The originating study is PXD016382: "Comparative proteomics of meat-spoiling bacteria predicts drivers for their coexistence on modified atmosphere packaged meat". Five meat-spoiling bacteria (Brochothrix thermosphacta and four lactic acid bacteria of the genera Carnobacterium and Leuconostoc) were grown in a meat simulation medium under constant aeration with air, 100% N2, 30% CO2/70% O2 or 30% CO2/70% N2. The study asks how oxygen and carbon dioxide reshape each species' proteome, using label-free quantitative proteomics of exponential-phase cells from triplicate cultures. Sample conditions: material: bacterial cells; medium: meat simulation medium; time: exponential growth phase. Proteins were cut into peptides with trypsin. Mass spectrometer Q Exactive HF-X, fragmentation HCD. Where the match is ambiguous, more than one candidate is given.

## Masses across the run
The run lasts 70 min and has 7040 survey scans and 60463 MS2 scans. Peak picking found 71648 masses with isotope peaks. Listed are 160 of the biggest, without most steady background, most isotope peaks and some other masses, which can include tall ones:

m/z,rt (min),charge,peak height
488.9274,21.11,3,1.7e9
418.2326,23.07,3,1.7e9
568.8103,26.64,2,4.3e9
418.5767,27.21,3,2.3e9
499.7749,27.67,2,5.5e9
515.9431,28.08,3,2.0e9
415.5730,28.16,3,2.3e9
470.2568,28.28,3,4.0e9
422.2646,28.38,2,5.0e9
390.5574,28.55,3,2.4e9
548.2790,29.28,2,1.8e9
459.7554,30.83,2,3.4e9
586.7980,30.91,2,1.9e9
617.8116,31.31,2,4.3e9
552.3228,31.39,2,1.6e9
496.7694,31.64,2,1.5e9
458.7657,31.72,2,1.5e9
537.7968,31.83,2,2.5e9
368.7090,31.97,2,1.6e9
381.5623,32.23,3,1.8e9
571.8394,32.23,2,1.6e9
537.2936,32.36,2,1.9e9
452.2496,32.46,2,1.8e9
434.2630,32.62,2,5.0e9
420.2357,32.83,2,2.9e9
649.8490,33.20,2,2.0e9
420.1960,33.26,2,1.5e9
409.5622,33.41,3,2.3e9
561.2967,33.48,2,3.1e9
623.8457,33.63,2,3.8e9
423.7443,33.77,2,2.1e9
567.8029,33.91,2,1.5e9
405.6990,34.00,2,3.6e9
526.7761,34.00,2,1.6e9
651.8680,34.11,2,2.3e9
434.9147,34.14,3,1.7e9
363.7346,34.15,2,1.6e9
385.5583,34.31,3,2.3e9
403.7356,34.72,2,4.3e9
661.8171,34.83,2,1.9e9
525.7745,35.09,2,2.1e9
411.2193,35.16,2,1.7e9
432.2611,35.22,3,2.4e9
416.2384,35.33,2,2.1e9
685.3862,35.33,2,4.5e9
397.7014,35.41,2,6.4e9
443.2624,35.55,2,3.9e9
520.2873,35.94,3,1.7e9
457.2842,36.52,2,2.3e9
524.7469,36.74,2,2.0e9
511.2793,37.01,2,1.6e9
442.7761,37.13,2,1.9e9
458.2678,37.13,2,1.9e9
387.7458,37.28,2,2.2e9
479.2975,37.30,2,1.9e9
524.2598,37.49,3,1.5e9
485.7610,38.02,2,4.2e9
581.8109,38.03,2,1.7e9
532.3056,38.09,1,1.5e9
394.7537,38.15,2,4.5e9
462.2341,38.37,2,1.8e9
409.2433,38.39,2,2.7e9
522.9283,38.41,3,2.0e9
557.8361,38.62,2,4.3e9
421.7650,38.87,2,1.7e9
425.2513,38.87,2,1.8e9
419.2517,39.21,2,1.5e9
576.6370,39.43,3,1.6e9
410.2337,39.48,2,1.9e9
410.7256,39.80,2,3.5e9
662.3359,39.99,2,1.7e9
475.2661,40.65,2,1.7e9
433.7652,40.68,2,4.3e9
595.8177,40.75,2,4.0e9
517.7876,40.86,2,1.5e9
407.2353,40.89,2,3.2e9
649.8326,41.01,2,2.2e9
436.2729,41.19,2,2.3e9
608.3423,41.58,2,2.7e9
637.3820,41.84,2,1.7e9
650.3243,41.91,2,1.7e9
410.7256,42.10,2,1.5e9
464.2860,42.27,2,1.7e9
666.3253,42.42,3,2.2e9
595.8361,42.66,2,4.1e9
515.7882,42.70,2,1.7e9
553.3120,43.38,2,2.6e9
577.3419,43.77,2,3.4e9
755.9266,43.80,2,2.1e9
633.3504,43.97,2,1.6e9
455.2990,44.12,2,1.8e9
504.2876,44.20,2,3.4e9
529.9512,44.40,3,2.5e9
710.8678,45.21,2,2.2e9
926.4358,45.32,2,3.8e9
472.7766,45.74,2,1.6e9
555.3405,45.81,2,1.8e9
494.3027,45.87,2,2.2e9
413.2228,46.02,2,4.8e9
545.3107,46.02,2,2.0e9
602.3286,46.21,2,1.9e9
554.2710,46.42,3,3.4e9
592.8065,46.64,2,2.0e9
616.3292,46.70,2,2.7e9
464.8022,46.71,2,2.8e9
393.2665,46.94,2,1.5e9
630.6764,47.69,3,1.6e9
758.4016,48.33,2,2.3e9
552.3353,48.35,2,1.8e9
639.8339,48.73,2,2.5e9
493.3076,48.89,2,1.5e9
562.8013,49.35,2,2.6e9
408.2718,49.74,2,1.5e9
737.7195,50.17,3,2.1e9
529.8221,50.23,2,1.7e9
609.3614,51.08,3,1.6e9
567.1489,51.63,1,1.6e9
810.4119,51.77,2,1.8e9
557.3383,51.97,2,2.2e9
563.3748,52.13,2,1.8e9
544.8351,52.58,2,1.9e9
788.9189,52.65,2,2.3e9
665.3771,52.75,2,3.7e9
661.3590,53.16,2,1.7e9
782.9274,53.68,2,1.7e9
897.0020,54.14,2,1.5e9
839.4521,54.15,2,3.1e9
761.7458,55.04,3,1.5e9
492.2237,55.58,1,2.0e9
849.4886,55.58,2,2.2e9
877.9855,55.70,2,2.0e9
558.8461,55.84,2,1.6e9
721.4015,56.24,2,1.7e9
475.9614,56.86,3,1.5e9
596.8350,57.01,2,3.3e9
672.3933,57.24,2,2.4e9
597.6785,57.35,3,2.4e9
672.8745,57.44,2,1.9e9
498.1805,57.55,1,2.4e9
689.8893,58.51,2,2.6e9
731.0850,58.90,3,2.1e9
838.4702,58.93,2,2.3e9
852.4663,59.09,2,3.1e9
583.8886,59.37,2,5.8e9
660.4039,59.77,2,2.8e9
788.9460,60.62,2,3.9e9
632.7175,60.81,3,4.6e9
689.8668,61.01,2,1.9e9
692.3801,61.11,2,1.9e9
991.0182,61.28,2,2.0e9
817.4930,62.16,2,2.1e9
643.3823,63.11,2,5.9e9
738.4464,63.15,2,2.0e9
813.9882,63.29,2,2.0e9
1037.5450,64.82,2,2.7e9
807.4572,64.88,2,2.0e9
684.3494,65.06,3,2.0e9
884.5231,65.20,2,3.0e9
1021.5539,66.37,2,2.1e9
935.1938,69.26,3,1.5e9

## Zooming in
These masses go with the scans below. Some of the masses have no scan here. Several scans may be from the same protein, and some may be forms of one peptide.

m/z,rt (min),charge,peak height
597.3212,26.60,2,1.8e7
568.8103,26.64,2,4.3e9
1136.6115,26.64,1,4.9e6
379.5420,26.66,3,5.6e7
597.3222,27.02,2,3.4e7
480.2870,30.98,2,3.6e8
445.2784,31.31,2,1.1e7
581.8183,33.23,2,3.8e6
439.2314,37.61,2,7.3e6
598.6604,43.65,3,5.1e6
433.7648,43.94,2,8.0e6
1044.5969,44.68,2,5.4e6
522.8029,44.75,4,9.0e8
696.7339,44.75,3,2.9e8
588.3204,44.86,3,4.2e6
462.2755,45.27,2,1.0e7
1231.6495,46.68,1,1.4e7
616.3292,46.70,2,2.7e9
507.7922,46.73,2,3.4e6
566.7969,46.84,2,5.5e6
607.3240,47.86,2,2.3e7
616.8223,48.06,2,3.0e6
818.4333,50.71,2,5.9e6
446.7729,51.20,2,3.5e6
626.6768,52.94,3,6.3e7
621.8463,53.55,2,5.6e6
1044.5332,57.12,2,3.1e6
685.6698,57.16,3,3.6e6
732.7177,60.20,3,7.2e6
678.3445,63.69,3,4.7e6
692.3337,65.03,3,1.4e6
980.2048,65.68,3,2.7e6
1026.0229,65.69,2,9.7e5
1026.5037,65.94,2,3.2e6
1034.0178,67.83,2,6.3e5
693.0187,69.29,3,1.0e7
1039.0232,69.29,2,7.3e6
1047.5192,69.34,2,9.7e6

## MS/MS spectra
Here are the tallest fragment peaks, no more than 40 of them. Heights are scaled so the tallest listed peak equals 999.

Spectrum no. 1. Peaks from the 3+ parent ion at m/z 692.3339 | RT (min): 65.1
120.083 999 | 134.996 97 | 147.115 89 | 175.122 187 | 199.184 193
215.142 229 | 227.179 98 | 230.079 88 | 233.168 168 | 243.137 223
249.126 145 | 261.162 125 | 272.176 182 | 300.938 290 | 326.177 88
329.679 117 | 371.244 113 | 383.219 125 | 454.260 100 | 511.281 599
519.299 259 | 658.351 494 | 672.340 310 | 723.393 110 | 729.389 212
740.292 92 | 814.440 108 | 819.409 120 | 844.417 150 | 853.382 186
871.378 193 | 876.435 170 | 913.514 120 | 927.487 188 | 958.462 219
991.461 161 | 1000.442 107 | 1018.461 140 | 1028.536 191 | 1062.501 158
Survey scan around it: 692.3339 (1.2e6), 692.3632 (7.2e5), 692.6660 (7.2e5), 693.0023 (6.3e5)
Fragment matches: 120.083: imm F, 511.281: y5, 658.351: y6, 958.462: y9, 729.389: y7, 175.122: y1, 853.382: b8-H2O, 233.168: int. IF-CO, 844.417: y8, 1018.461: b9, 383.219: y3, 261.162: int. IF, 329.679: y6++, 1000.442: b9-H2O, 454.260: y4, 740.292: b7-H2O, 230.079: int. ND
Rank 1: EFASLADIFVNDAFGAAHR and an aluminium ion in place of three protons (+23.958 Da), position not fixed by the fragments
Chance of being right: 0.90
Source protein: Phosphoglycerate kinase (pgk, A0A1D2KJJ8)

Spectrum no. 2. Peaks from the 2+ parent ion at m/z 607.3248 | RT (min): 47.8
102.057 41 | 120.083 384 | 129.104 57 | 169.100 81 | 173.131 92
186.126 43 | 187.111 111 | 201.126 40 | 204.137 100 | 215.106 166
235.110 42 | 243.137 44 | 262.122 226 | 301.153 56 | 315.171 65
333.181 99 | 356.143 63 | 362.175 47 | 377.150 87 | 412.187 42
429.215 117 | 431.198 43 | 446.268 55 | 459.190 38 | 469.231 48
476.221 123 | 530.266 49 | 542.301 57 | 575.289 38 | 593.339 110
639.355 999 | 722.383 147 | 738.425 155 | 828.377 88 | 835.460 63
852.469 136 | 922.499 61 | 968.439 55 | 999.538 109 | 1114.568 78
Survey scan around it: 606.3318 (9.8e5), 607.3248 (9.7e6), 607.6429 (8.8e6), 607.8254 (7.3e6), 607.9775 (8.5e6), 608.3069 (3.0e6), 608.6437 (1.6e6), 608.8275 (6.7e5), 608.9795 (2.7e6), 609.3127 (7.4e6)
Fragment matches: 639.355: y6, 120.083: imm F, 262.122: int. FN, 215.106: b2, 738.425: y7, 852.469: y8, 476.221: b4, 429.215: y4, 187.111: a2, 999.538: y9, 204.137: y2, 377.150: int. DFN, 1114.568: y10, 542.301: y5, 129.104: y1-H2O, 301.153: y3, 362.175: b3, 186.126: y2-H2O, 412.187: y4-NH3, 459.190: b4-NH3, 575.289: b5
Rank 1: VDFNVPLQD(-18.01)GK
Chance of being right: 0.90
Source protein: Phosphoglycerate kinase (pgk, A0A1D2KJJ8)

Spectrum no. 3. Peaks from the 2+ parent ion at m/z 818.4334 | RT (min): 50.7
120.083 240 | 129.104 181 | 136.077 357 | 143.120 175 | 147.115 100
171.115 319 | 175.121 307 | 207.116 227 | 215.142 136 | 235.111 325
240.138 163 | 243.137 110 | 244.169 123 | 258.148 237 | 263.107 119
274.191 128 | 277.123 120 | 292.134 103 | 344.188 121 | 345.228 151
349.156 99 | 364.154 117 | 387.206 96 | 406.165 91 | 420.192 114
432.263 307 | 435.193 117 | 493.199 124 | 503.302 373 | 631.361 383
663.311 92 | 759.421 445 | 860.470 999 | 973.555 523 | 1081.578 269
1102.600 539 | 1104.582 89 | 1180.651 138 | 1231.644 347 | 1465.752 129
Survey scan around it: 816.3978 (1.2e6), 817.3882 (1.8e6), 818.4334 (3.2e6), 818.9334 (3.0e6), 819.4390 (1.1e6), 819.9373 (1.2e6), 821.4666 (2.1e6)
Fragment matches: 860.470: y8, 1102.600: y10, 973.555: y9, 759.421: y7, 631.361: y6, 503.302: y5, 1231.644: y11, 235.111: int. SF, 171.115: b2, 175.121: y1, 432.263: y4, 120.083: imm F, 258.148: b3, 207.116: int. SF-CO, 143.120: a2, 240.138: b3-H2O, 345.228: y3, 215.142: int. LT, 1465.752: y13, 274.191: y2, 493.199: int. SFEE, 344.188: int. ELT, 277.123: int. FE, 364.154: int. SFE, 435.193: int. ASFE, 243.137: int. EL, 387.206: b4-H2O, 663.311: b6, 406.165: int. FEE
Rank 1: VASFEELTQQASAVR
Chance of being right: 0.99
Source protein: 1-deoxy-D-xylulose-5-phosphate synthase (dxs, A0A2X0QWQ0)

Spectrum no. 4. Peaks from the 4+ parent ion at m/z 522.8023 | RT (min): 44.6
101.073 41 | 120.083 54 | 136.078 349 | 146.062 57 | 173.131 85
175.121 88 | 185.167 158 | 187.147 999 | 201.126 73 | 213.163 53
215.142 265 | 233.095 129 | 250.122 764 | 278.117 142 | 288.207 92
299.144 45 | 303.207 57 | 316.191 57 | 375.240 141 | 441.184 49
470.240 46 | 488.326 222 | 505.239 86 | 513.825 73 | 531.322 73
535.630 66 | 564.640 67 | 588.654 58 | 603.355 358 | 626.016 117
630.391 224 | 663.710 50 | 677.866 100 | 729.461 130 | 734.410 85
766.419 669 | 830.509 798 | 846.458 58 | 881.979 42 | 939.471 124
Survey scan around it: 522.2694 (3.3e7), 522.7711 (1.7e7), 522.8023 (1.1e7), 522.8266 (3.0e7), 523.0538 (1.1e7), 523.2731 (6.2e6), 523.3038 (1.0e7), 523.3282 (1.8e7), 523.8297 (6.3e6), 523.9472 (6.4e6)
Fragment matches: 185.167: a2, 626.016: y17+++, 677.866: y12++, 288.207: y2, 175.121: y1, 734.410: y13++, 513.825: b10-H2O++, 564.640: y15+++, 535.630: y14+++, 846.458: y15++, 213.163: b2, 663.710: y18+++, 881.979: y16++
Rank 1: VLLASHLGRPNGEVVEELR
Chance of being right: 0.99
Source protein: Phosphoglycerate kinase (pgk, A0A1D2KJJ8)
Likely also present: TITVVVEGVK/2 at m/z 522.83, with 215.142: b2, 303.207: y3, 316.191: b3, 531.322: y5, 630.391: y6, 729.461: y7, 830.509: y8

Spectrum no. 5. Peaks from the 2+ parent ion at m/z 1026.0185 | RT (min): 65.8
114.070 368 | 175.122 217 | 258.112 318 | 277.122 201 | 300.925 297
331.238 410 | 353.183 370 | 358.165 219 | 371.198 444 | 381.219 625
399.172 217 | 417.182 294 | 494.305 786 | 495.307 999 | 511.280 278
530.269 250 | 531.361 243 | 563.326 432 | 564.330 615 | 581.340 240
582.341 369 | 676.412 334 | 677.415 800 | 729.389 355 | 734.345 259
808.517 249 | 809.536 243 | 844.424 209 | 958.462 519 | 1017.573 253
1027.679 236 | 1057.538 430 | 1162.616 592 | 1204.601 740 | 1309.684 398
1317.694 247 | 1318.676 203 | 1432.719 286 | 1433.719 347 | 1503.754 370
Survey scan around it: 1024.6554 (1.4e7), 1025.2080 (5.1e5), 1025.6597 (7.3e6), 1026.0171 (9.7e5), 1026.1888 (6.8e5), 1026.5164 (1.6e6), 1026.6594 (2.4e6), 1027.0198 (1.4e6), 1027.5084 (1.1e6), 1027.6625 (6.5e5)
Compared with scan 1, this peptide measures about 23.96 Da lighter. Recurring here: scan 1's y1, y5, y7, y8 and y9.
Fragment matches: 1204.601: y11, 958.462: y9, 1057.538: y10, 1503.754: y14, 729.389: y7, 1433.719: y13 M+1, 417.182: b4-H2O, 1432.719: y13, 511.280: y5, 734.345: b7, 530.269: b5-H2O, 1317.694: y12, 175.122: y1, 844.424: y8, 277.122: b2
Rank 1: EFASLADIFVNDAFGAAHR
Chance of being right: 0.99
Source protein: Phosphoglycerate kinase (pgk, A0A1D2KJJ8)

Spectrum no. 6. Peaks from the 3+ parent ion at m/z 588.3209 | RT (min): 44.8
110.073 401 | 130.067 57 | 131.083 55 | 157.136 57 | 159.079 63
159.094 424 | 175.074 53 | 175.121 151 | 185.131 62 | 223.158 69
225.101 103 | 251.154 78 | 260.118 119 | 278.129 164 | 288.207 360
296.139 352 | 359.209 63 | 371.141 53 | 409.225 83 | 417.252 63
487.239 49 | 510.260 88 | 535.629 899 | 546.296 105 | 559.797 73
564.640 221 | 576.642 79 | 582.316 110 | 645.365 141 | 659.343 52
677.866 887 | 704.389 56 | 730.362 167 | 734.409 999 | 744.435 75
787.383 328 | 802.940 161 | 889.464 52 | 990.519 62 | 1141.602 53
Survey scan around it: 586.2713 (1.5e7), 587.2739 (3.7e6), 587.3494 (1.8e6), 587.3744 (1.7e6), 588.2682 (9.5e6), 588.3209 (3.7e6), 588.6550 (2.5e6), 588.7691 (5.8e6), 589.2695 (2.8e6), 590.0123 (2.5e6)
Compared with scan 4, the neutral mass is about 325.24 Da lighter. Shared peaks include that scan's y1, y2, y12++, y13++, y14+++ and y15+++.
Fragment matches: 734.409: y13++, 535.629: y14+++, 677.866: y12++, 110.073: imm H, 288.207: y2, 296.139: b3, 564.640: y15+++, 278.129: b3-H2O, 802.940: y14++, 175.121: y1, 645.365: y5, 582.316: prec-H2O+++, 546.296: y4, 225.101: int. SH, 510.260: b10++, 409.225: b4, 251.154: int. HL, 744.435: y6, 559.797: b11++, 223.158: int. HL-CO, 417.252: y3, 159.079: b2, 131.083: a2, 1141.602: y10
Rank 1: ASHLGRPNGEVVEELR
Chance of being right: 0.99
Source protein: Phosphoglycerate kinase (pgk, A0A1D2KJJ8)

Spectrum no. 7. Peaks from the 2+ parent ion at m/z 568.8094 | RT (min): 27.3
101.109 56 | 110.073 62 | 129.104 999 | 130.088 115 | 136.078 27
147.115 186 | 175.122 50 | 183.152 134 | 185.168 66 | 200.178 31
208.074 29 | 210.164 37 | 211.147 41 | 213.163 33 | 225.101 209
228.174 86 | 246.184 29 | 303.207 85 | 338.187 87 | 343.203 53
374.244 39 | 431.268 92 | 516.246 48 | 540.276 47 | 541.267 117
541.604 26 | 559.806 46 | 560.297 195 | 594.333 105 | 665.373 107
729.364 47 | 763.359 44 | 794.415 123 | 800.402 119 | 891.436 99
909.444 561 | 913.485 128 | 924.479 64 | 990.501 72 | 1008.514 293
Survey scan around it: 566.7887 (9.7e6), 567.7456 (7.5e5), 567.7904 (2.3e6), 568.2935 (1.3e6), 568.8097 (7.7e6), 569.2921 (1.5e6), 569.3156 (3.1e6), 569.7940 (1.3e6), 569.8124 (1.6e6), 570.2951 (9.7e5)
Fragment matches: 129.104: y1-H2O, 909.444: y9, 1008.514: y10, 560.297: prec-NH3++, 147.115: y1, 794.415: y8, 130.088: y1-NH3, 665.373: y7, 594.333: y6, 891.436: b9, 431.268: y5, 228.174: b2, 303.207: y3, 990.501: b10, 101.109: a1, 343.203: b3, 559.806: prec-H2O++, 211.147: b2-NH3, 374.244: y4, 210.164: b2-H2O, 200.178: a2, 246.184: y2, 136.078: imm Y
Rank 1: KVDEAYGAGVK
Chance of being right: 0.99
Source protein: Phosphoglycerate kinase (pgk, A0A1D2KJJ8)
Likely also present: SHLANVPEDR/2 at m/z 569.29, with 175.122: y1, 225.101: b2, 338.187: b3, 516.246: y4, 729.364: y6, 800.402: y7, 913.485: y8

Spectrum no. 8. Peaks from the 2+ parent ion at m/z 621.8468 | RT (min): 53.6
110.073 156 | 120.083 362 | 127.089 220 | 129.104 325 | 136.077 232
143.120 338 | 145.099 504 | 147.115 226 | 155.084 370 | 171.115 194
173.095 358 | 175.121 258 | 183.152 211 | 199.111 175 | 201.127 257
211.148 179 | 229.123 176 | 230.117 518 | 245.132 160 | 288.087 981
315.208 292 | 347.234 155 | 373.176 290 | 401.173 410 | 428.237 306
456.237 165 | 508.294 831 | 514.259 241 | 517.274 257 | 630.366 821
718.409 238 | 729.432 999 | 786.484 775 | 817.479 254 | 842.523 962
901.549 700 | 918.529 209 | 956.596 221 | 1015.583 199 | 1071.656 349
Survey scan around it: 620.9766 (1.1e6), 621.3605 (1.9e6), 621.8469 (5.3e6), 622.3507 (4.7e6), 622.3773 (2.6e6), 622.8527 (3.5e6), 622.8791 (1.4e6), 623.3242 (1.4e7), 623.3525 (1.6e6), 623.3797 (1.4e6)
Fragment matches: 729.432: y6, 288.087: b3, 842.523: y7, 630.366: y5, 401.173: b4, 373.176: a4, 175.121: y1, 514.259: b5
Rank 1: DGDILVLENVR
Chance of being right: 0.99
Source protein: Phosphoglycerate kinase (pgk, A0A1D2KJJ8)

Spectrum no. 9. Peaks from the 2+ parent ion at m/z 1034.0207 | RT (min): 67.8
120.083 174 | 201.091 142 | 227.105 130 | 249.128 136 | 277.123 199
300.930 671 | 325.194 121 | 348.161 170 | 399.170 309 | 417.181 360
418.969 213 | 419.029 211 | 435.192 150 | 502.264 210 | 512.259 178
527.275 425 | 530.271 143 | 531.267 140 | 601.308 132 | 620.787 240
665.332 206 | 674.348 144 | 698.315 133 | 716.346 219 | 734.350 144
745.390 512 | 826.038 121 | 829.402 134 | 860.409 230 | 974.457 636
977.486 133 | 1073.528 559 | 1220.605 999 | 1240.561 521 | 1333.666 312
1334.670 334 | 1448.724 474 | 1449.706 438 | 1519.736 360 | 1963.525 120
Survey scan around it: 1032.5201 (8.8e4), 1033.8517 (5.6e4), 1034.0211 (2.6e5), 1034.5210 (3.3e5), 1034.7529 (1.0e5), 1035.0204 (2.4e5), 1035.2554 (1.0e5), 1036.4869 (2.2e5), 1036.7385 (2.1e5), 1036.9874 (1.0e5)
Compared with scan 5, the neutral mass is about 16.00 Da heavier. The peaks in common include that scan's b2 and b7. Moved by the same mass: that scan's y5 to 527.275, y7 to 745.390, y8 to 860.409, y9 to 974.457, y10 to 1073.528.
Fragment matches: 1220.605: y11, 974.457: y9, 1073.528: y10, 745.390: y7, 1448.724: y13, 527.275: y5, 1519.736: y14, 417.181: b4-H2O, 1334.670: y12 M+1, 1333.666: y12, 860.409: y8, 716.346: y13-NH3++, 277.123: b2, 120.083: imm F, 348.161: b3, 435.192: b4, 734.350: b7, 674.348: y6, 530.271: b5-H2O, 249.128: a2, 829.402: b8-H2O, 601.308: b6-H2O
Rank 1: EFASLADIFVNDAFGAAH(+15.99)R
Chance of being right: 0.70
Source protein: Phosphoglycerate kinase (pgk, A0A1D2KJJ8), if the peptide is right

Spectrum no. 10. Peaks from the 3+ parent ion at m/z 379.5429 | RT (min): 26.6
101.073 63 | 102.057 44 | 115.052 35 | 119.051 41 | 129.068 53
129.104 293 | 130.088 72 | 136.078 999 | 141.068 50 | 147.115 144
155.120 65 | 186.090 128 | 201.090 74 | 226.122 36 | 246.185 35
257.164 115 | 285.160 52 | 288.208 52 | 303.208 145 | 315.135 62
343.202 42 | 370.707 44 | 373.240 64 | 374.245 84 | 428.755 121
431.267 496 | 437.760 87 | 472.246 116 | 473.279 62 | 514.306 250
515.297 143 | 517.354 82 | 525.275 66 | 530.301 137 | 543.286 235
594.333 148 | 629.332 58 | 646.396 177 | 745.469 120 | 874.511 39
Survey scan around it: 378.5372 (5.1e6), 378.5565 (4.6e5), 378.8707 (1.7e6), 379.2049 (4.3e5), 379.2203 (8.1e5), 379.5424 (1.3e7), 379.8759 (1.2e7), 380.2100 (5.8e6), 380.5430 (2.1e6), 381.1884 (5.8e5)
The same neutral mass as scan 7, in a different charge state. Recurring here: that scan's b3, y1, y2, y3, y4, y5 and y6.
Fragment matches: 136.078: imm Y, 431.267: y5, 129.104: y1-H2O, 543.286: b5, 594.333: y6, 303.208: y3, 147.115: y1, 186.090: int. GAG, 472.246: b4, 374.245: y4, 201.090: int. EA, 130.088: y1-NH3, 525.275: b5-H2O, 101.073: int. GA-CO, 129.068: int. GA, 285.160: int. GAGV, 102.057: imm E, 343.202: b3, 246.185: y2
Rank 1: KVDEAYGAGVK
Chance of being right: 0.99
Source protein: Phosphoglycerate kinase (pgk, A0A1D2KJJ8)

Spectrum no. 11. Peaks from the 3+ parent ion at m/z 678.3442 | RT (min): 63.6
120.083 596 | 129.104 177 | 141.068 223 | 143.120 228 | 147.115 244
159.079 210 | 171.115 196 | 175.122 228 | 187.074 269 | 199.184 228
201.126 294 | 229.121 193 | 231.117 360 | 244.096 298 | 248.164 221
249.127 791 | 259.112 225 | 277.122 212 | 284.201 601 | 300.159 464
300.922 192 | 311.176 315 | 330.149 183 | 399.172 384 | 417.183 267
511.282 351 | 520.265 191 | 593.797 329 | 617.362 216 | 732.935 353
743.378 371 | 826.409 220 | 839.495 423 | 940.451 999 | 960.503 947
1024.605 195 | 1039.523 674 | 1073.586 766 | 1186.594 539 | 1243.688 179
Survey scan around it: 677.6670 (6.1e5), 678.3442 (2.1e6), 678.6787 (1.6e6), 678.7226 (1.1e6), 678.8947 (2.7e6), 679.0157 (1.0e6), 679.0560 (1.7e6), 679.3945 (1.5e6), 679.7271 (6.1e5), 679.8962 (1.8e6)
Fragment matches: 940.451: y9, 249.127: a2, 1039.523: y10, 120.083: imm F, 1186.594: y11, 300.159: int. LAD, 743.378: y14++, 511.282: y5, 593.797: y11++, 201.126: int. SL, 187.074: int. AD, 417.183: b4-H2O, 175.122: y1, 259.112: b2-H2O, 141.068: int. AS-H2O, 826.409: y8, 277.122: b2, 159.079: int. AS, 229.121: int. DI, 520.265: y10++, 330.149: b3-H2O
Rank 1: EFASLADIFVND(-18.01)AFGAAHR
Chance of being right: 0.40
Source protein: Phosphoglycerate kinase (pgk, A0A1D2KJJ8), if the peptide is right

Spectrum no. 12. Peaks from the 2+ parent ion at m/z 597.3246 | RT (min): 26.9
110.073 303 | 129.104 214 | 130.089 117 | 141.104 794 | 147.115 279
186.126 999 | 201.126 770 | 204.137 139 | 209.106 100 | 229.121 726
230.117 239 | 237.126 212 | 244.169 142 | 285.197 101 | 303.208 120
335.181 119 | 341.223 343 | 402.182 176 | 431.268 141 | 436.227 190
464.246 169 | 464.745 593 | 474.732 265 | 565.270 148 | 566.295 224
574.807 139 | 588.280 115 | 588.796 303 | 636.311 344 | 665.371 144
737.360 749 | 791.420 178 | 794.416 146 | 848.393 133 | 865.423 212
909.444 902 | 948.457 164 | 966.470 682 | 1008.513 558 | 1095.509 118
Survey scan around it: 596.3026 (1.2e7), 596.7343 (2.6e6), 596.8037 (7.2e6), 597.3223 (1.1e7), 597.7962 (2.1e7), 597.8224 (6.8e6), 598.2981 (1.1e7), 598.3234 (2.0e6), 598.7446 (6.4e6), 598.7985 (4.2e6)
Relative to scan 10, this peptide measures about 57.03 Da heavier. Shared peaks include scan 10's y1, y3 and y5.
Fragment matches: 909.444: y9, 1008.513: y10, 147.115: y1, 474.732: b9++, 129.104: y1-H2O, 948.457: b9, 794.416: y8, 665.371: y7, 431.268: y5, 303.208: y3, 130.089: y1-NH3, 285.197: b2
Rank 1: K(+57.02)VDEAYGAGVK
Chance of being right: 0.60
Not ruled out: (+57.02)-KVDEAYGAGVK, 0.30
These differ only in where the modification sits.
Source protein: Phosphoglycerate kinase (pgk, A0A1D2KJJ8)

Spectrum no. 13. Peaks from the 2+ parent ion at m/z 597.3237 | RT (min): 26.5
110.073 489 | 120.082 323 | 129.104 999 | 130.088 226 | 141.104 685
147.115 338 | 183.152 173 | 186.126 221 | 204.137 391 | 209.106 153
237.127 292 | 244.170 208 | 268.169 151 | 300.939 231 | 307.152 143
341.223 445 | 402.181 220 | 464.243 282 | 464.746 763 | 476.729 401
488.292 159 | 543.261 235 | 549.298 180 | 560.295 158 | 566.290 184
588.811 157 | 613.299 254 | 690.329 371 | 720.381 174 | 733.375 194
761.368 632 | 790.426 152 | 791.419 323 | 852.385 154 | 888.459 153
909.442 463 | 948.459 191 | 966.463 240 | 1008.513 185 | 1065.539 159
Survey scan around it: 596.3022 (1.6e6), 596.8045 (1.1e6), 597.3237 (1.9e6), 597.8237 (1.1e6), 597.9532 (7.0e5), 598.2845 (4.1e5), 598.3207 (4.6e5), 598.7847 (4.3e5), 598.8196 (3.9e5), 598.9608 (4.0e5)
Fragment matches: 909.442: y9, 147.115: y1, 130.088: y1-NH3, 402.181: b7-NH3++, 948.459: b9, 1008.513: y10, 268.169: b2-NH3
Rank 1: K(+57.02)VDEAYGAGVK
Chance of being right: 0.30
Not ruled out: (+57.02)-KVDEAYGAGVK, 0.05
These differ only in where the modification sits.
Source protein: Phosphoglycerate kinase (pgk, A0A1D2KJJ8), if the peptide is right

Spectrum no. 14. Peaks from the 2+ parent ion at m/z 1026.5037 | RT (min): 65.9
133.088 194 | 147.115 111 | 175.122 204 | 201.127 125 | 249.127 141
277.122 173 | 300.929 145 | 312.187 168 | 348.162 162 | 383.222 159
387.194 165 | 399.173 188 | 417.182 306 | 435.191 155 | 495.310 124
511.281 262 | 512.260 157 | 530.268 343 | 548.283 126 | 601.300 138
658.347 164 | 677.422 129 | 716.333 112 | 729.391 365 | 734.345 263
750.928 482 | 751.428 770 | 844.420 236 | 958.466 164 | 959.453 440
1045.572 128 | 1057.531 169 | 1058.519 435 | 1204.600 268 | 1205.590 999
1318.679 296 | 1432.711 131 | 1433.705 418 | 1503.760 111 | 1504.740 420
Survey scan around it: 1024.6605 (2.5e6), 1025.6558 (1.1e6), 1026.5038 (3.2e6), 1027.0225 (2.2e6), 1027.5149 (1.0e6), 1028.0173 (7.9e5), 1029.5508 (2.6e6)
Against scan 5, this peptide measures about 0.97 Da heavier. Recurring here: scan 5's b2, b7, y1, y5, y7 and y8. Moved by the same mass: that scan's y9 to 959.453, y10 to 1058.519, y11 to 1205.590, y12 to 1318.679, y13 to 1433.705.
Fragment matches: 1205.590: y11, 959.453: y9, 1058.519: y10, 1504.740: y14, 1433.705: y13, 729.391: y7, 530.268: b5-H2O, 417.182: b4-H2O, 1318.679: y12, 734.345: b7, 511.281: y5, 844.420: y8, 175.122: y1, 277.122: b2, 387.194: int. SLAD, 658.347: y6, 348.162: b3, 383.222: y3, 435.191: b4, 249.127: a2, 548.283: b5, 201.127: int. SL, 716.333: b7-H2O
Rank 1: EFASLADIFVN(+0.98)DAFGAAHR
Chance of being right: 0.98
Source protein: Phosphoglycerate kinase (pgk, A0A1D2KJJ8)

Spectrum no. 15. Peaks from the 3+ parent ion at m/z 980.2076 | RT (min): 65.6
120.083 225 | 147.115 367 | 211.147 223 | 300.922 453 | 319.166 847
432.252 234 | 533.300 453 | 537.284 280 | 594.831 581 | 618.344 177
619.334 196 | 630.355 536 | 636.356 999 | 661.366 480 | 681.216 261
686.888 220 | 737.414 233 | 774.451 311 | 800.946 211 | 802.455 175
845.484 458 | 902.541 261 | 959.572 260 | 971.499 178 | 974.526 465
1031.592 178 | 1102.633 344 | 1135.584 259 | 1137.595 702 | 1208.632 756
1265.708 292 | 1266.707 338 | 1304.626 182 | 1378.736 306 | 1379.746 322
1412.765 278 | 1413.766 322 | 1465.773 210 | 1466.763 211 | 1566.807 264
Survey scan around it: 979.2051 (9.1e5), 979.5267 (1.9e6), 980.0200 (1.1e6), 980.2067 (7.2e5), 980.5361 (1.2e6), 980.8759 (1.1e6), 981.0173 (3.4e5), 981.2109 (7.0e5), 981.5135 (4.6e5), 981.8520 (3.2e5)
Fragment matches: 636.356: b6, 319.166: y3, 1208.632: y11, 1137.595: y10, 594.831: b12++, 630.355: b13++, 661.366: y12++, 974.526: y9, 845.484: y8, 533.300: y5, 147.115: y1, 1379.746: y13 M+1, 774.451: y7, 1378.736: y13, 537.284: b5, 1566.807: y15, 959.572: b9, 432.252: y4, 737.414: b15++, 211.147: int. PI, 686.888: b14++, 1465.773: y14, 619.334: b6-NH3, 618.344: b6-H2O
Rank 1: QSHAIVPIIGDGALTSGLAYEALQTIGDK
Chance of being right: 0.99
Source protein: 1-deoxy-D-xylulose-5-phosphate synthase (dxs, A0A2X0QWQ0)

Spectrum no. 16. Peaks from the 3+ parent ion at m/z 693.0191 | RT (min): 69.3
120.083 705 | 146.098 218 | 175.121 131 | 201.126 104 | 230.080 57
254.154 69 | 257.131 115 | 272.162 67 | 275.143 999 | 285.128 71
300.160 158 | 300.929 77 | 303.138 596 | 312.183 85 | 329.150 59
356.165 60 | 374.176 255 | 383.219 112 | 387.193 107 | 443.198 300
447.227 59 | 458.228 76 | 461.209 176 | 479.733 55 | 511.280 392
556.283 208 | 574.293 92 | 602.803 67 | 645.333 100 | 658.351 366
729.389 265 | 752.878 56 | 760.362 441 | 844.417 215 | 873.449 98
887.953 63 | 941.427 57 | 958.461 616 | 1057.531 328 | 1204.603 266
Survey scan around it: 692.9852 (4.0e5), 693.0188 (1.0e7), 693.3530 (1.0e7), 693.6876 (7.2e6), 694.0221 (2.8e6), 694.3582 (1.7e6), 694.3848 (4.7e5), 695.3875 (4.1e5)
Against scan 5, the neutral mass is about 26.01 Da heavier. The peaks in common include scan 5's y1, y5, y7, y8, y9, y10 and y11. Moved by the same mass: scan 5's b2 to 303.138, b7 to 760.362.
Fragment matches: 275.143: a2, 120.083: imm F, 958.461: y9, 303.138: b2, 760.362: b7, 511.280: y5, 658.351: y6, 1057.531: y10, 443.198: b4-H2O, 1204.603: y11, 729.389: y7, 374.176: b3, 844.417: y8, 556.283: b5-H2O, 461.209: b4, 300.160: int. LAD, 175.121: y1, 383.219: y3, 387.193: int. SLAD, 201.126: int. SL, 645.333: b6, 873.449: b8, 574.293: b5, 312.183: y2, 285.128: b2-H2O, 254.154: int. ASL-H2O, 272.162: int. ASL, 602.803: y11++, 887.953: y17++, 356.165: b3-H2O, 447.227: int. ADIF, 329.150: int. VND, 230.080: int. ND, 941.427: y9-NH3, 479.733: y9++
Rank 1: (+26.02)-EFASLADIFVNDAFGAAHR
Chance of being right: 0.90
Source protein: Phosphoglycerate kinase (pgk, A0A1D2KJJ8)

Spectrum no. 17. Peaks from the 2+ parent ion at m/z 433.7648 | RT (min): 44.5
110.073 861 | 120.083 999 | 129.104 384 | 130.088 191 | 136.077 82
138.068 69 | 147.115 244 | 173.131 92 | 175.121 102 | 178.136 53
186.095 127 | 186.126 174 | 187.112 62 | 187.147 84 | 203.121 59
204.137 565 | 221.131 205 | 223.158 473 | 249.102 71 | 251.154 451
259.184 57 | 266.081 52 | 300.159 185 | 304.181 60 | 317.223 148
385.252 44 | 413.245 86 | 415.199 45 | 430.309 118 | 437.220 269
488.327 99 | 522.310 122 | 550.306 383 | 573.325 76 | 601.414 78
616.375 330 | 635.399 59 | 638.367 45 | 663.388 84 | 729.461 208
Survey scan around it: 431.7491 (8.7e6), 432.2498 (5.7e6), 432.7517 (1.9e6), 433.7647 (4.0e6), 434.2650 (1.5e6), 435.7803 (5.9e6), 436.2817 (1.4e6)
Fragment matches: 110.073: imm H, 204.137: y2, 223.158: a2, 251.154: b2, 129.104: y1-H2O, 550.306: b5, 616.375: y6, 437.220: b4, 147.115: y1, 729.461: y7, 130.088: y1-NH3, 300.159: int. LAD, 186.126: y2-H2O, 317.223: y3, 522.310: a5, 430.309: y4, 413.245: int. LADL, 663.388: b6, 187.112: y2-NH3, 304.181: b3-H2O, 635.399: a6
Rank 1: HLADLLGK
Chance of being right: 0.98
Source protein: Phosphoglycerate kinase (pgk, A0A1D2KJJ8)

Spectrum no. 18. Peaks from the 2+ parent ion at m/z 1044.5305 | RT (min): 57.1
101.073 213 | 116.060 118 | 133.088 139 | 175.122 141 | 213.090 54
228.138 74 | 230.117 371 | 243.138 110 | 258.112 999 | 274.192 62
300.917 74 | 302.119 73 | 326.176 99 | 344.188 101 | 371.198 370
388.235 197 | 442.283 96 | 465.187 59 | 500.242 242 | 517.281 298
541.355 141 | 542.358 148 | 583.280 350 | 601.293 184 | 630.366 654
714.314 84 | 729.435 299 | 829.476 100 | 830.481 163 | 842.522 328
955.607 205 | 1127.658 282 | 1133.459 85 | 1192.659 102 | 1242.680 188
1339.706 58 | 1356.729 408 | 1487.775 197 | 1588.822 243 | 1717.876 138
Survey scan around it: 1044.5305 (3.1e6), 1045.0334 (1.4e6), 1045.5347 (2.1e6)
Compared with scan 8, this peptide measures about 845.37 Da heavier. Shared peaks include scan 8's y1, y5, y6 and y7. Moved by the same mass: scan 8's b3 to 1133.459 (b10 here).
Fragment matches: 258.112: b2, 630.366: y5, 1356.729: y12, 230.117: a2, 371.198: b3, 583.280: b5-H2O, 842.522: y7, 729.435: y6, 517.281: y4, 1127.658: y10, 1588.822: y14, 500.242: b4, 101.073: a1, 955.607: y8, 388.235: y3, 1487.775: y13, 1242.680: y11, 601.293: b5, 175.122: y1, 1717.876: y15, 243.138: int. EI, 344.188: int. IET, 326.176: int. IET-H2O, 1133.459: b10, 274.192: y2, 1339.706: y12-NH3
Rank 1: (+57.02)-AEIETMNDGDILVLENVR
Chance of being right: 0.70
Source protein: Phosphoglycerate kinase (pgk, A0A1D2KJJ8), if the peptide is right

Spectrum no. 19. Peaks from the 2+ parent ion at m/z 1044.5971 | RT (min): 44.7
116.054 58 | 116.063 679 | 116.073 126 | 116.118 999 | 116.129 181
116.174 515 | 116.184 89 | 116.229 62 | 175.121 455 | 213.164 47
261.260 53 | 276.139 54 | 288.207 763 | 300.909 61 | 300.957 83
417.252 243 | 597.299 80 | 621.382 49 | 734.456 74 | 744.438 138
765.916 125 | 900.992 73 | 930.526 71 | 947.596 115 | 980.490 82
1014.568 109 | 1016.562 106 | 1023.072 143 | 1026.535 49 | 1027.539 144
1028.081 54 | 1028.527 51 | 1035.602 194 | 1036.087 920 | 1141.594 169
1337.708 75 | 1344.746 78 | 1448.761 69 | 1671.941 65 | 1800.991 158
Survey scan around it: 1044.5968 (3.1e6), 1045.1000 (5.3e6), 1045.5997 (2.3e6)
The same neutral mass as scan 4, at another charge and at about the same time. The peaks in common include scan 4's b2, y1 and y2.
Fragment matches: 1036.087: prec-NH3++, 288.207: y2, 175.121: y1, 417.252: y3, 1035.602: prec-H2O++, 1141.594: y10, 1800.991: b17, 1027.539: y9-NH3, 744.438: y6, 947.596: b9, 1344.746: b13, 1337.708: y12-NH3, 734.456: b7, 900.992: b17++, 1671.941: b16, 621.382: b6, 1026.535: y9-H2O, 213.164: b2
Rank 1: VLLASHLGRPNGEVVEELR
Chance of being right: 0.90
Source protein: Phosphoglycerate kinase (pgk, A0A1D2KJJ8)

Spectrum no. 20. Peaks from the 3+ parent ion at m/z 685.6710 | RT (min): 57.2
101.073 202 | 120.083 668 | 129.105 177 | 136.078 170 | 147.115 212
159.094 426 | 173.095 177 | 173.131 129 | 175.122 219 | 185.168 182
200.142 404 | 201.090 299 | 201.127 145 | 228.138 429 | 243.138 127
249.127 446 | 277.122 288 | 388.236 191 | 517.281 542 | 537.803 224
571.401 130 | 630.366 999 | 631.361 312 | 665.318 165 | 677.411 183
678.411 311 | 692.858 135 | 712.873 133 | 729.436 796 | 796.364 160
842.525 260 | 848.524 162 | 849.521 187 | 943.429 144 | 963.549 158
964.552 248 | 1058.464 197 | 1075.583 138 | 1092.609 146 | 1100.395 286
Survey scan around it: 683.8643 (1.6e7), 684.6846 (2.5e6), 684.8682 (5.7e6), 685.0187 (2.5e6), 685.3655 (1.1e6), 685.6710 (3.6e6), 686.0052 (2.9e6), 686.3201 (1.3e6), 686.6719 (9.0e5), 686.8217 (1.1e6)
Fragment matches: 630.366: y5, 729.436: y6, 517.281: y4, 201.090: b2, 1100.395: b10, 842.525: y7, 175.122: y1, 388.236: y3, 173.095: a2
Rank 1: AEIETMNDGDILVLENVR with an aluminium ion in place of three protons (+23.958 Da) (unlocalised)
Chance of being right: 0.40
Source protein: Phosphoglycerate kinase (pgk, A0A1D2KJJ8), if the peptide is right

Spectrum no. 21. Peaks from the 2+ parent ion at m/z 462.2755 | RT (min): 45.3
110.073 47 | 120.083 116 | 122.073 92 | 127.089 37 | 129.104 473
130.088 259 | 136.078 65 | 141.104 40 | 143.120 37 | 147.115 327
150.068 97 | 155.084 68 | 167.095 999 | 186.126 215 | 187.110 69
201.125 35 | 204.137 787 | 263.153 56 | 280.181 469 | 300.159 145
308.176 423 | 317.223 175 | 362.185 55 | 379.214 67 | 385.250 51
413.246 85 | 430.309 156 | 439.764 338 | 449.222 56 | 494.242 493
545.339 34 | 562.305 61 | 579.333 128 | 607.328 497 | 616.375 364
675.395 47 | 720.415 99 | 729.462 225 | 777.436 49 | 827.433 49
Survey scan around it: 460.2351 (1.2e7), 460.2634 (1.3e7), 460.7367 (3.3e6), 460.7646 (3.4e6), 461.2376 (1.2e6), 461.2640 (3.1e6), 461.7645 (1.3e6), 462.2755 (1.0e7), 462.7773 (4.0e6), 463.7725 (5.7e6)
Fragment matches: 167.095: a1, 204.137: y2, 607.328: b5, 494.242: b4, 129.104: y1-H2O, 280.181: a2, 308.176: b2, 616.375: y6, 147.115: y1, 130.088: y1-NH3, 729.462: y7, 186.126: y2-H2O, 317.223: y3, 430.309: y4, 300.159: int. LAD, 579.333: a5, 720.415: b6, 413.246: int. LADL, 187.110: y2-NH3, 379.214: b3, 777.436: b7, 110.073: imm H, 545.339: y5
Rank 1: H(+57.02)LADLLGK
Chance of being right: 0.50
Not ruled out: (+57.02)-HLADLLGK, 0.40
These differ only in where the modification sits.
Source protein: Phosphoglycerate kinase (pgk, A0A1D2KJJ8)

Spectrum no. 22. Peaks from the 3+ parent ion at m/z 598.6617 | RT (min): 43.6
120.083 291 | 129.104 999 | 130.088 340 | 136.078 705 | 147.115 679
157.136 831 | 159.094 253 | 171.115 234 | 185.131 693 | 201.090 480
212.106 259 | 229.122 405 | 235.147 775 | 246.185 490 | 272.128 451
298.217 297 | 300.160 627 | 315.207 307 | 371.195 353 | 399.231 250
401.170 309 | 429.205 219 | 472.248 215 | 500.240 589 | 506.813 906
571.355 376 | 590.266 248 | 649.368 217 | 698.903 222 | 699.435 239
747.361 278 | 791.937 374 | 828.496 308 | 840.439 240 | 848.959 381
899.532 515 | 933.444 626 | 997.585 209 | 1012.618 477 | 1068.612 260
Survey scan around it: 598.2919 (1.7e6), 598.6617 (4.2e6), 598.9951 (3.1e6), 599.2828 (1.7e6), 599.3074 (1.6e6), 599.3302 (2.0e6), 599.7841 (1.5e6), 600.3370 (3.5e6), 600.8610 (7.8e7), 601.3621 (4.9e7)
Fragment matches: 129.104: y1-H2O, 147.115: y1, 848.959: y15++, 791.937: y14++, 130.088: y1-NH3, 315.207: y3, 212.106: b2, 840.439: y15-NH3++, 698.903: y12++, 649.368: y11++
Rank 1: PNGEVVEELRLNEPAK
Chance of being right: 0.90
Source protein: Phosphoglycerate kinase (pgk, A0A1D2KJJ8)

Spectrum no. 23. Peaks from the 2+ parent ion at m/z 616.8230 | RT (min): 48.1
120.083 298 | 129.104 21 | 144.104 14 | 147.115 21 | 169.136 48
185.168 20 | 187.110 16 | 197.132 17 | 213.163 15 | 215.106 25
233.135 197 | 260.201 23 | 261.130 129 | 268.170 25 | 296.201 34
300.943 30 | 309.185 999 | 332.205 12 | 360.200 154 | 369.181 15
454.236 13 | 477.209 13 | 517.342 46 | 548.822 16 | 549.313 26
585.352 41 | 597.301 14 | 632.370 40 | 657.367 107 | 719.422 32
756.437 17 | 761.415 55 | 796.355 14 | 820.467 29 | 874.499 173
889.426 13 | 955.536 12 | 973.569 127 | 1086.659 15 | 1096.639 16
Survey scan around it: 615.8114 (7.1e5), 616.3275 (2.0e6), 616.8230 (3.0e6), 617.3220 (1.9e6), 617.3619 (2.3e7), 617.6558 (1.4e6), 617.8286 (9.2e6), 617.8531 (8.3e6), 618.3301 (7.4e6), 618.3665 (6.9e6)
Fragment matches: 120.083: imm F, 657.367: y6, 215.106: b2, 147.115: y1, 756.437: y7, 187.110: a2
Rank 1: VDFN(+0.98)VPLQDGK
Chance of being right: 0.25
Source protein: Phosphoglycerate kinase (pgk, A0A1D2KJJ8), if the peptide is right

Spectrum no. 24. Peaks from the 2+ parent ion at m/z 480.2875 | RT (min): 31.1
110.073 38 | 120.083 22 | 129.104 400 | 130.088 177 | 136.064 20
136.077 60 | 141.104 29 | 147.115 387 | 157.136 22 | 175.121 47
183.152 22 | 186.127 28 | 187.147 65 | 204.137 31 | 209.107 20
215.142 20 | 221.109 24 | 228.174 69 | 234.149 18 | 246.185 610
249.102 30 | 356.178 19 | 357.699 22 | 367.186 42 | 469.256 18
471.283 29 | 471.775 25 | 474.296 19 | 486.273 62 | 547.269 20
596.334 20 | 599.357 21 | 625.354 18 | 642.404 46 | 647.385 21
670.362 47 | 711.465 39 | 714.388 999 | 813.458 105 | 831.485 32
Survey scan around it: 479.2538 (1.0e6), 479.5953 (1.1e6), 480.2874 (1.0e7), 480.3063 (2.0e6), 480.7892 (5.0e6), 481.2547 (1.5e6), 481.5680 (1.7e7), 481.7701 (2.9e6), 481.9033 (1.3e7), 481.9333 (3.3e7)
Fragment matches: 714.388: b6, 246.185: y2, 129.104: y1-H2O, 147.115: y1, 130.088: y1-NH3, 813.458: b7, 228.174: y2-H2O, 187.147: a2, 486.273: b4, 471.283: prec-H2O++, 471.775: prec-NH3++, 357.699: b6++, 599.357: b5, 215.142: b2, 474.296: y4
Rank 1: TIRDIDVK
Chance of being right: 0.99
Source protein: Phosphoglycerate kinase (pgk, A0A1D2KJJ8)

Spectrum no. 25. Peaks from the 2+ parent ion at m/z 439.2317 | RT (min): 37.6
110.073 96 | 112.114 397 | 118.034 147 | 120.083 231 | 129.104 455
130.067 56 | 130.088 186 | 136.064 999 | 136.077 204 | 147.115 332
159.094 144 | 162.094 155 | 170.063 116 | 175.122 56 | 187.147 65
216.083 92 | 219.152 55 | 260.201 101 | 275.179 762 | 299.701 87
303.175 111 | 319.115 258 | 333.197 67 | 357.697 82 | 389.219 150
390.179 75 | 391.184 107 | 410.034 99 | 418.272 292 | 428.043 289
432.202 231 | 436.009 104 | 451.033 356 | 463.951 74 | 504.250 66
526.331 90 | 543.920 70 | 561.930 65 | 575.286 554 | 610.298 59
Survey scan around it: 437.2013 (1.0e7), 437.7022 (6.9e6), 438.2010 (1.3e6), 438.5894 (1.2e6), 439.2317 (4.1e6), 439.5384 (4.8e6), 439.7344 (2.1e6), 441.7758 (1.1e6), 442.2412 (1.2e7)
Fragment matches: 275.179: a2, 575.286: y6, 129.104: y1-H2O, 147.115: y1, 136.077: imm Y, 130.088: y1-NH3, 162.094: a1, 389.219: y4, 303.175: b2, 504.250: y5
Rank 1: (+26.02)-YLADNGAK
Chance of being right: 0.80
Source protein: Phosphoglycerate kinase (pgk, A0A1D2KJJ8), if the peptide is right

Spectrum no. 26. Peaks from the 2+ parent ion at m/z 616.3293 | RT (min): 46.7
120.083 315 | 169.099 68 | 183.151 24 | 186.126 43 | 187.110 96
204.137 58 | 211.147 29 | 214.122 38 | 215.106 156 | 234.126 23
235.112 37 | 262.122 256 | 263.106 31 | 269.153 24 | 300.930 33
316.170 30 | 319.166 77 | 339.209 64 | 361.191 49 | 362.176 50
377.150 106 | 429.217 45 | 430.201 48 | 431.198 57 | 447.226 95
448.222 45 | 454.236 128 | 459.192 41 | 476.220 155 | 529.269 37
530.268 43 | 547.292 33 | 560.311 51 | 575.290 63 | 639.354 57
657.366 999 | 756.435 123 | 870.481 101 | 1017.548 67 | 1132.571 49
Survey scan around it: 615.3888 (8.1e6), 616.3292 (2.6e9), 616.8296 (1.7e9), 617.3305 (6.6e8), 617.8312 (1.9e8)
Against scan 2, this peptide measures about 18.01 Da heavier. Shared peaks include that scan's b2, b3, b4, b5 and y2. Shifted by that mass: scan 2's y3 to 319.166, y4 to 447.226, y5 to 560.311, y6 to 657.366, y7 to 756.435.
Fragment matches: 657.366: y6, 120.083: imm F, 262.122: int. FN, 215.106: b2, 476.220: b4, 454.236: int. PLQD, 756.435: y7, 377.150: int. DFN, 870.481: y8, 187.110: a2, 447.226: y4, 319.166: y3, 1017.548: y9, 339.209: int. PLQ, 575.290: b5, 204.137: y2, 639.354: y6-H2O, 560.311: y5, 362.176: b3, 1132.571: y10, 361.191: int. FNV, 430.201: y4-NH3, 448.222: a4, 429.217: y4-H2O, 186.126: y2-H2O, 459.192: b4-NH3, 214.122: int. NV, 235.112: int. DF-CO, 547.292: a5, 263.106: int. DF, 211.147: int. PL, 183.151: int. PL-CO, 234.126: int. FN-CO
Rank 1: VDFNVPLQDGK
Chance of being right: 0.99
Source protein: Phosphoglycerate kinase (pgk, A0A1D2KJJ8)

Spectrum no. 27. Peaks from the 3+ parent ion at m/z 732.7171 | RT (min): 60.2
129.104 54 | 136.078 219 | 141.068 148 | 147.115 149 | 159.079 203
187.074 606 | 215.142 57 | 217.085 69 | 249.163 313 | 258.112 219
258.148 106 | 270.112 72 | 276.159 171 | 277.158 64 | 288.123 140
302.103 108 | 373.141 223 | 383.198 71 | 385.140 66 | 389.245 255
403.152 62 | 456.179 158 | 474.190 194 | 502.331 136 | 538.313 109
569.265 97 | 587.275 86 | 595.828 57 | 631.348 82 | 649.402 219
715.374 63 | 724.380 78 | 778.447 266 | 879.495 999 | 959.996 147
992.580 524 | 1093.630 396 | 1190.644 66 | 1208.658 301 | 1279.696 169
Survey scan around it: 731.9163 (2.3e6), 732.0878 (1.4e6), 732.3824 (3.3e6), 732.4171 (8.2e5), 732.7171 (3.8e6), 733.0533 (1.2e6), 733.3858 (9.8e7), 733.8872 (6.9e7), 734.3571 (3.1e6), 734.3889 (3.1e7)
Fragment matches: 249.163: a2, 389.245: y3, 136.078: imm Y, 276.159: y2, 147.115: y1, 959.996: y17++, 258.148: y2-H2O, 277.158: b2, 129.104: y1-H2O
Rank 1: YIGPIDGHDIQSLSYFLEK as its M+1 isotope
Chance of being right: 0.60
Source protein: 1-deoxy-D-xylulose-5-phosphate synthase (dxs, A0A2X0QWQ0), if the peptide is right

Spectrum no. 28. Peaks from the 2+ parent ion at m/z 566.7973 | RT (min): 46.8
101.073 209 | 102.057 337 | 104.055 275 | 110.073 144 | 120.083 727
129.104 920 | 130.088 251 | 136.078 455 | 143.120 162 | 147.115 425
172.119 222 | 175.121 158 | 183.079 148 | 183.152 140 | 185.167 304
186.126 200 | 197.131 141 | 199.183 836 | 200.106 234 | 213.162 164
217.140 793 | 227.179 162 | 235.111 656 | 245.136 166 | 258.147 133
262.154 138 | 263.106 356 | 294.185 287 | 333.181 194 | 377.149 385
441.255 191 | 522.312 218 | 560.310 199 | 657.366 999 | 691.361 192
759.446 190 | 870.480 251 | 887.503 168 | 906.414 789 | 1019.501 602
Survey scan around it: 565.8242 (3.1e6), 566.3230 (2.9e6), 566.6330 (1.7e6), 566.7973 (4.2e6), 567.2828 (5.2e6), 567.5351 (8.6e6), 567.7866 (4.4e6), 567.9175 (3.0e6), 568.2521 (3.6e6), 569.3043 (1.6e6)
Against scan 26, the neutral mass is about 99.06 Da lighter. Recurring here: scan 26's y5, y6 and y8. Shifted by that mass: that scan's b3 to 263.106 (b2 here), b4 to 377.149 (b3 here).
Fragment matches: 657.366: y6, 129.104: y1-H2O, 120.083: imm F, 235.111: a2, 147.115: y1, 377.149: b3, 263.106: b2, 130.088: y1-NH3, 870.480: y8, 101.073: imm Q, 186.126: y2-H2O, 560.310: y5
Rank 1: DFNVPLQDGK
Chance of being right: 0.99
Source protein: Phosphoglycerate kinase (pgk, A0A1D2KJJ8)

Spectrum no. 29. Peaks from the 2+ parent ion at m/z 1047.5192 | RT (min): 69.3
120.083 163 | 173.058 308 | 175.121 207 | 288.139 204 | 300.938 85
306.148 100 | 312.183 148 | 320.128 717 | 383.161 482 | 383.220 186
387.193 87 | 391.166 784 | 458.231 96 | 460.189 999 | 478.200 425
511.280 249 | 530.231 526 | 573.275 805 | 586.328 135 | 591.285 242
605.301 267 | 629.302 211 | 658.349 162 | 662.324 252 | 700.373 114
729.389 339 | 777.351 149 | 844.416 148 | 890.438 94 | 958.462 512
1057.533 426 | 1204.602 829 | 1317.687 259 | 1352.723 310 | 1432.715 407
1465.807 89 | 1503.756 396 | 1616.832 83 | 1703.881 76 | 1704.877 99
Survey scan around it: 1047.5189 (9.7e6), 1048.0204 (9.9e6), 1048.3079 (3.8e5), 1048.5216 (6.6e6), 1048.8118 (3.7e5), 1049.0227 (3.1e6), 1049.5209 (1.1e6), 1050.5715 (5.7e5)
Compared with scan 5, this peptide measures about 43.00 Da heavier. Shared peaks include scan 5's y7, y8, y9, y10, y11, y12, y13 and y14. Shifted by that mass: scan 5's b2 to 320.128, b7 to 777.351.
Fragment matches: 460.189: b4-H2O, 1204.602: y11, 573.275: b5-H2O, 391.166: b3, 320.128: b2, 958.462: y9, 1057.533: y10, 478.200: b4, 1432.715: y13, 1503.756: y14, 729.389: y7, 173.058: b1, 1317.687: y12, 662.324: b6, 511.280: y5, 591.285: b5, 175.121: y1, 288.139: int. FAS-H2O, 383.220: y3, 120.083: imm F, 658.349: y6, 777.351: b7, 844.416: y8, 312.183: y2, 306.148: int. FAS, 1704.877: y16 M+1, 890.438: b8, 387.193: int. SLAD, 1616.832: y15, 1703.881: y16
Rank 1: (+43.01)-EFASLADIFVNDAFGAAHR
Chance of being right: 0.90
Source protein: Phosphoglycerate kinase (pgk, A0A1D2KJJ8)

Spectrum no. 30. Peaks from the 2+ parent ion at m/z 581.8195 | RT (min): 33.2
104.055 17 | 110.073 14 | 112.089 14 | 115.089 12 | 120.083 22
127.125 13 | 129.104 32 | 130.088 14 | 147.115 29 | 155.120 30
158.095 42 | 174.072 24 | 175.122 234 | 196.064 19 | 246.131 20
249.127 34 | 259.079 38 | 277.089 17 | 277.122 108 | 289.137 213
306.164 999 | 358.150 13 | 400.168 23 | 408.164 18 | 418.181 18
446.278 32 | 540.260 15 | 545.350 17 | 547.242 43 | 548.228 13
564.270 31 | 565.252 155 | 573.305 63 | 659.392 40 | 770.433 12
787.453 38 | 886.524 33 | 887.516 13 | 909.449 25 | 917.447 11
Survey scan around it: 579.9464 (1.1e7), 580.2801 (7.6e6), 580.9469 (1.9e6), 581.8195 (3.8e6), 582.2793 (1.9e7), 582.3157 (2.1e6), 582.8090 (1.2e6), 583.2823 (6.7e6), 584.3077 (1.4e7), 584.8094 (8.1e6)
Fragment matches: no assignments
Rank 1: no peptide assigned

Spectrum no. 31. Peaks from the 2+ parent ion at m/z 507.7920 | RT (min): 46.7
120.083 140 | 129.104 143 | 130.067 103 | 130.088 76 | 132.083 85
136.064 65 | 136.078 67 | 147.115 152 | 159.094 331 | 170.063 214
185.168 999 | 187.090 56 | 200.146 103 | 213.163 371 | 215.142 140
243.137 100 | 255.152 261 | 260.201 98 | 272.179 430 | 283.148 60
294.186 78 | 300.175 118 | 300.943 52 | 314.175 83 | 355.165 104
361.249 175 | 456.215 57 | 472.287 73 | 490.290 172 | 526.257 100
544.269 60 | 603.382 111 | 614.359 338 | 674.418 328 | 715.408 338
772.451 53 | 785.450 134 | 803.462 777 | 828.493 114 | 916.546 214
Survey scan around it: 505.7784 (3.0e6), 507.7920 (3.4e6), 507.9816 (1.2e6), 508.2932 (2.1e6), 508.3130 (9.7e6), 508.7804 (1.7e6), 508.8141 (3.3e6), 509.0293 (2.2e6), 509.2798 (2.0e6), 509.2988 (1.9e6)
Fragment matches: 272.179: a2, 715.408: y6, 614.359: y5, 159.094: imm W, 147.115: y1, 129.104: y1-H2O, 300.175: b2, 828.493: y7, 355.165: int. PEQ, 260.201: y2, 130.088: y1-NH3, 456.215: int. TPEQ
Rank 1: WLTPEQLK
Chance of being right: 0.99
Source protein: 1-deoxy-D-xylulose-5-phosphate synthase (dxs, A0A2X0QWQ0)
Likely also present: VLEAIETLK/2 at m/z 508.31, with 213.163: b2, 361.249: y3, 603.382: y5, 674.418: y6, 803.462: y7, 916.546: y8

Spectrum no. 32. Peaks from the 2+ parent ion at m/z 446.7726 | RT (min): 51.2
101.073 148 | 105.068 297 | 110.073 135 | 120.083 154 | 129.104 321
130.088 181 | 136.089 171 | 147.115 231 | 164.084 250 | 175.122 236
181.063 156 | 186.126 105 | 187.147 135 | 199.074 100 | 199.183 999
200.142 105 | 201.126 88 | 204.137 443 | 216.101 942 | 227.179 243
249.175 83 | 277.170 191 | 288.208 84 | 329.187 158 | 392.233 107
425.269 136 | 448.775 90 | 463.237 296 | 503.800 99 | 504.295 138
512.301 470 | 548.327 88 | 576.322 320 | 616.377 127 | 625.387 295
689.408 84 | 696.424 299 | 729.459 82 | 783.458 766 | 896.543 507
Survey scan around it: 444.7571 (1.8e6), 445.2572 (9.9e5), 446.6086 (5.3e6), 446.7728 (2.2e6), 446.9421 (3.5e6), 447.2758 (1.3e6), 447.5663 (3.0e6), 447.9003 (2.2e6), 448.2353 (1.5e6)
Relative to scan 17, this peptide measures about 26.02 Da heavier. Recurring here: that scan's y1, y2, y6 and y7. Moved by the same mass: scan 17's b2 to 277.170, b4 to 463.237, b5 to 576.322, b6 to 689.408.
Fragment matches: 204.137: y2, 129.104: y1-H2O, 576.322: b5, 463.237: b4, 164.084: b1, 147.115: y1, 277.170: b2, 130.088: y1-NH3, 136.089: a1, 110.073: imm H, 616.377: y6, 186.126: y2-H2O, 548.327: a5, 689.408: b6, 249.175: a2, 729.459: y7
Rank 1: (+26.02)-HLADLLGK
Chance of being right: 0.80
Source protein: Phosphoglycerate kinase (pgk, A0A1D2KJJ8), if the peptide is right

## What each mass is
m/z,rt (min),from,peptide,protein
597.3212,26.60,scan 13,K(+57.02)VDEAYGAGVK (only a guess),"pgk, if the peptide is right"
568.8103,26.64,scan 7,KVDEAYGAGVK,pgk
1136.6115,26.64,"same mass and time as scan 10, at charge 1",KVDEAYGAGVK,pgk
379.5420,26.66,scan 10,KVDEAYGAGVK,pgk
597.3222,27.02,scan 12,K(+57.02)VDEAYGAGVK (site uncertain),pgk
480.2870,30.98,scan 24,TIRDIDVK,pgk
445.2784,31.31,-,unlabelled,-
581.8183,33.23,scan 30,unlabelled,-
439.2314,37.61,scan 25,(+26.02)-YLADNGAK (uncertain),"pgk, if the peptide is right"
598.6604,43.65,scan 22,PNGEVVEELRLNEPAK,pgk
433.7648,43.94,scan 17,HLADLLGK,pgk
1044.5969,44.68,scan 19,VLLASHLGRPNGEVVEELR,pgk
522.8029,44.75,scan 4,VLLASHLGRPNGEVVEELR,pgk
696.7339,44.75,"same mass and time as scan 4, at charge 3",VLLASHLGRPNGEVVEELR,pgk
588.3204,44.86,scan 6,ASHLGRPNGEVVEELR,pgk
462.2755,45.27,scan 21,H(+57.02)LADLLGK (site uncertain),pgk
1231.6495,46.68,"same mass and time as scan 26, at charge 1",VDFNVPLQDGK,pgk
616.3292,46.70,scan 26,VDFNVPLQDGK,pgk
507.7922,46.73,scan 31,WLTPEQLK,dxs
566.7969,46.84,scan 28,DFNVPLQDGK,pgk
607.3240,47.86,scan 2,VDFNVPLQD(-18.01)GK,pgk
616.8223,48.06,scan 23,VDFN(+0.98)VPLQDGK (only a guess),"pgk, if the peptide is right"
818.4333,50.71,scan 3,VASFEELTQQASAVR,dxs
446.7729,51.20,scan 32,(+26.02)-HLADLLGK (uncertain),"pgk, if the peptide is right"
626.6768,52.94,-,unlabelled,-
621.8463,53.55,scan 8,DGDILVLENVR,pgk
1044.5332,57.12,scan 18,(+57.02)-AEIETMNDGDILVLENVR (uncertain),"pgk, if the peptide is right"
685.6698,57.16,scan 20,"AEIETMNDGDILVLENVR plus an aluminium ion in place of three protons (+23.958 Da), site not determined (only a guess)","pgk, if the peptide is right"
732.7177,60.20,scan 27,YIGPIDGHDIQSLSYFLEK as its M+1 isotope (uncertain),"dxs, if the peptide is right"
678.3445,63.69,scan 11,EFASLADIFVND(-18.01)AFGAAHR (only a guess),"pgk, if the peptide is right"
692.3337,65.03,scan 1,EFASLADIFVNDAFGAAHR with an aluminium ion in place of three protons (+23.958 Da) (unlocalised),pgk
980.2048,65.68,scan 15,QSHAIVPIIGDGALTSGLAYEALQTIGDK,dxs
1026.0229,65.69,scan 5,EFASLADIFVNDAFGAAHR,pgk
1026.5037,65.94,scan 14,EFASLADIFVN(+0.98)DAFGAAHR,pgk
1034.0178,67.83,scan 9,EFASLADIFVNDAFGAAH(+15.99)R (uncertain),"pgk, if the peptide is right"
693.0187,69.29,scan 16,(+26.02)-EFASLADIFVNDAFGAAHR,pgk
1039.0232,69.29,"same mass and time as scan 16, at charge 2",(+26.02)-EFASLADIFVNDAFGAAHR,pgk
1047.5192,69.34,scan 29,(+43.01)-EFASLADIFVNDAFGAAHR,pgk

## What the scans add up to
- Scans 1, 2, 4, 5, 6, 7, 8, 10, 12, 14, 16, 17, 19, 21, 22, 24, 26, 28 and 29: 10 peptides of Phosphoglycerate kinase (pgk, A0A1D2KJJ8). These scans cover residues 5-12, 20-30, 54-86, 90-100, 108-118 and 133-151 of its 393 residues. Scans 9, 11, 13, 18, 20, 23, 25 and 32 may belong here too.
- Scans 3, 15 and 31: 3 peptides of 1-deoxy-D-xylulose-5-phosphate synthase (dxs, A0A2X0QWQ0). These scans cover residues 7-29 and 135-163 of its 595 residues. Scan 27 may belong here too.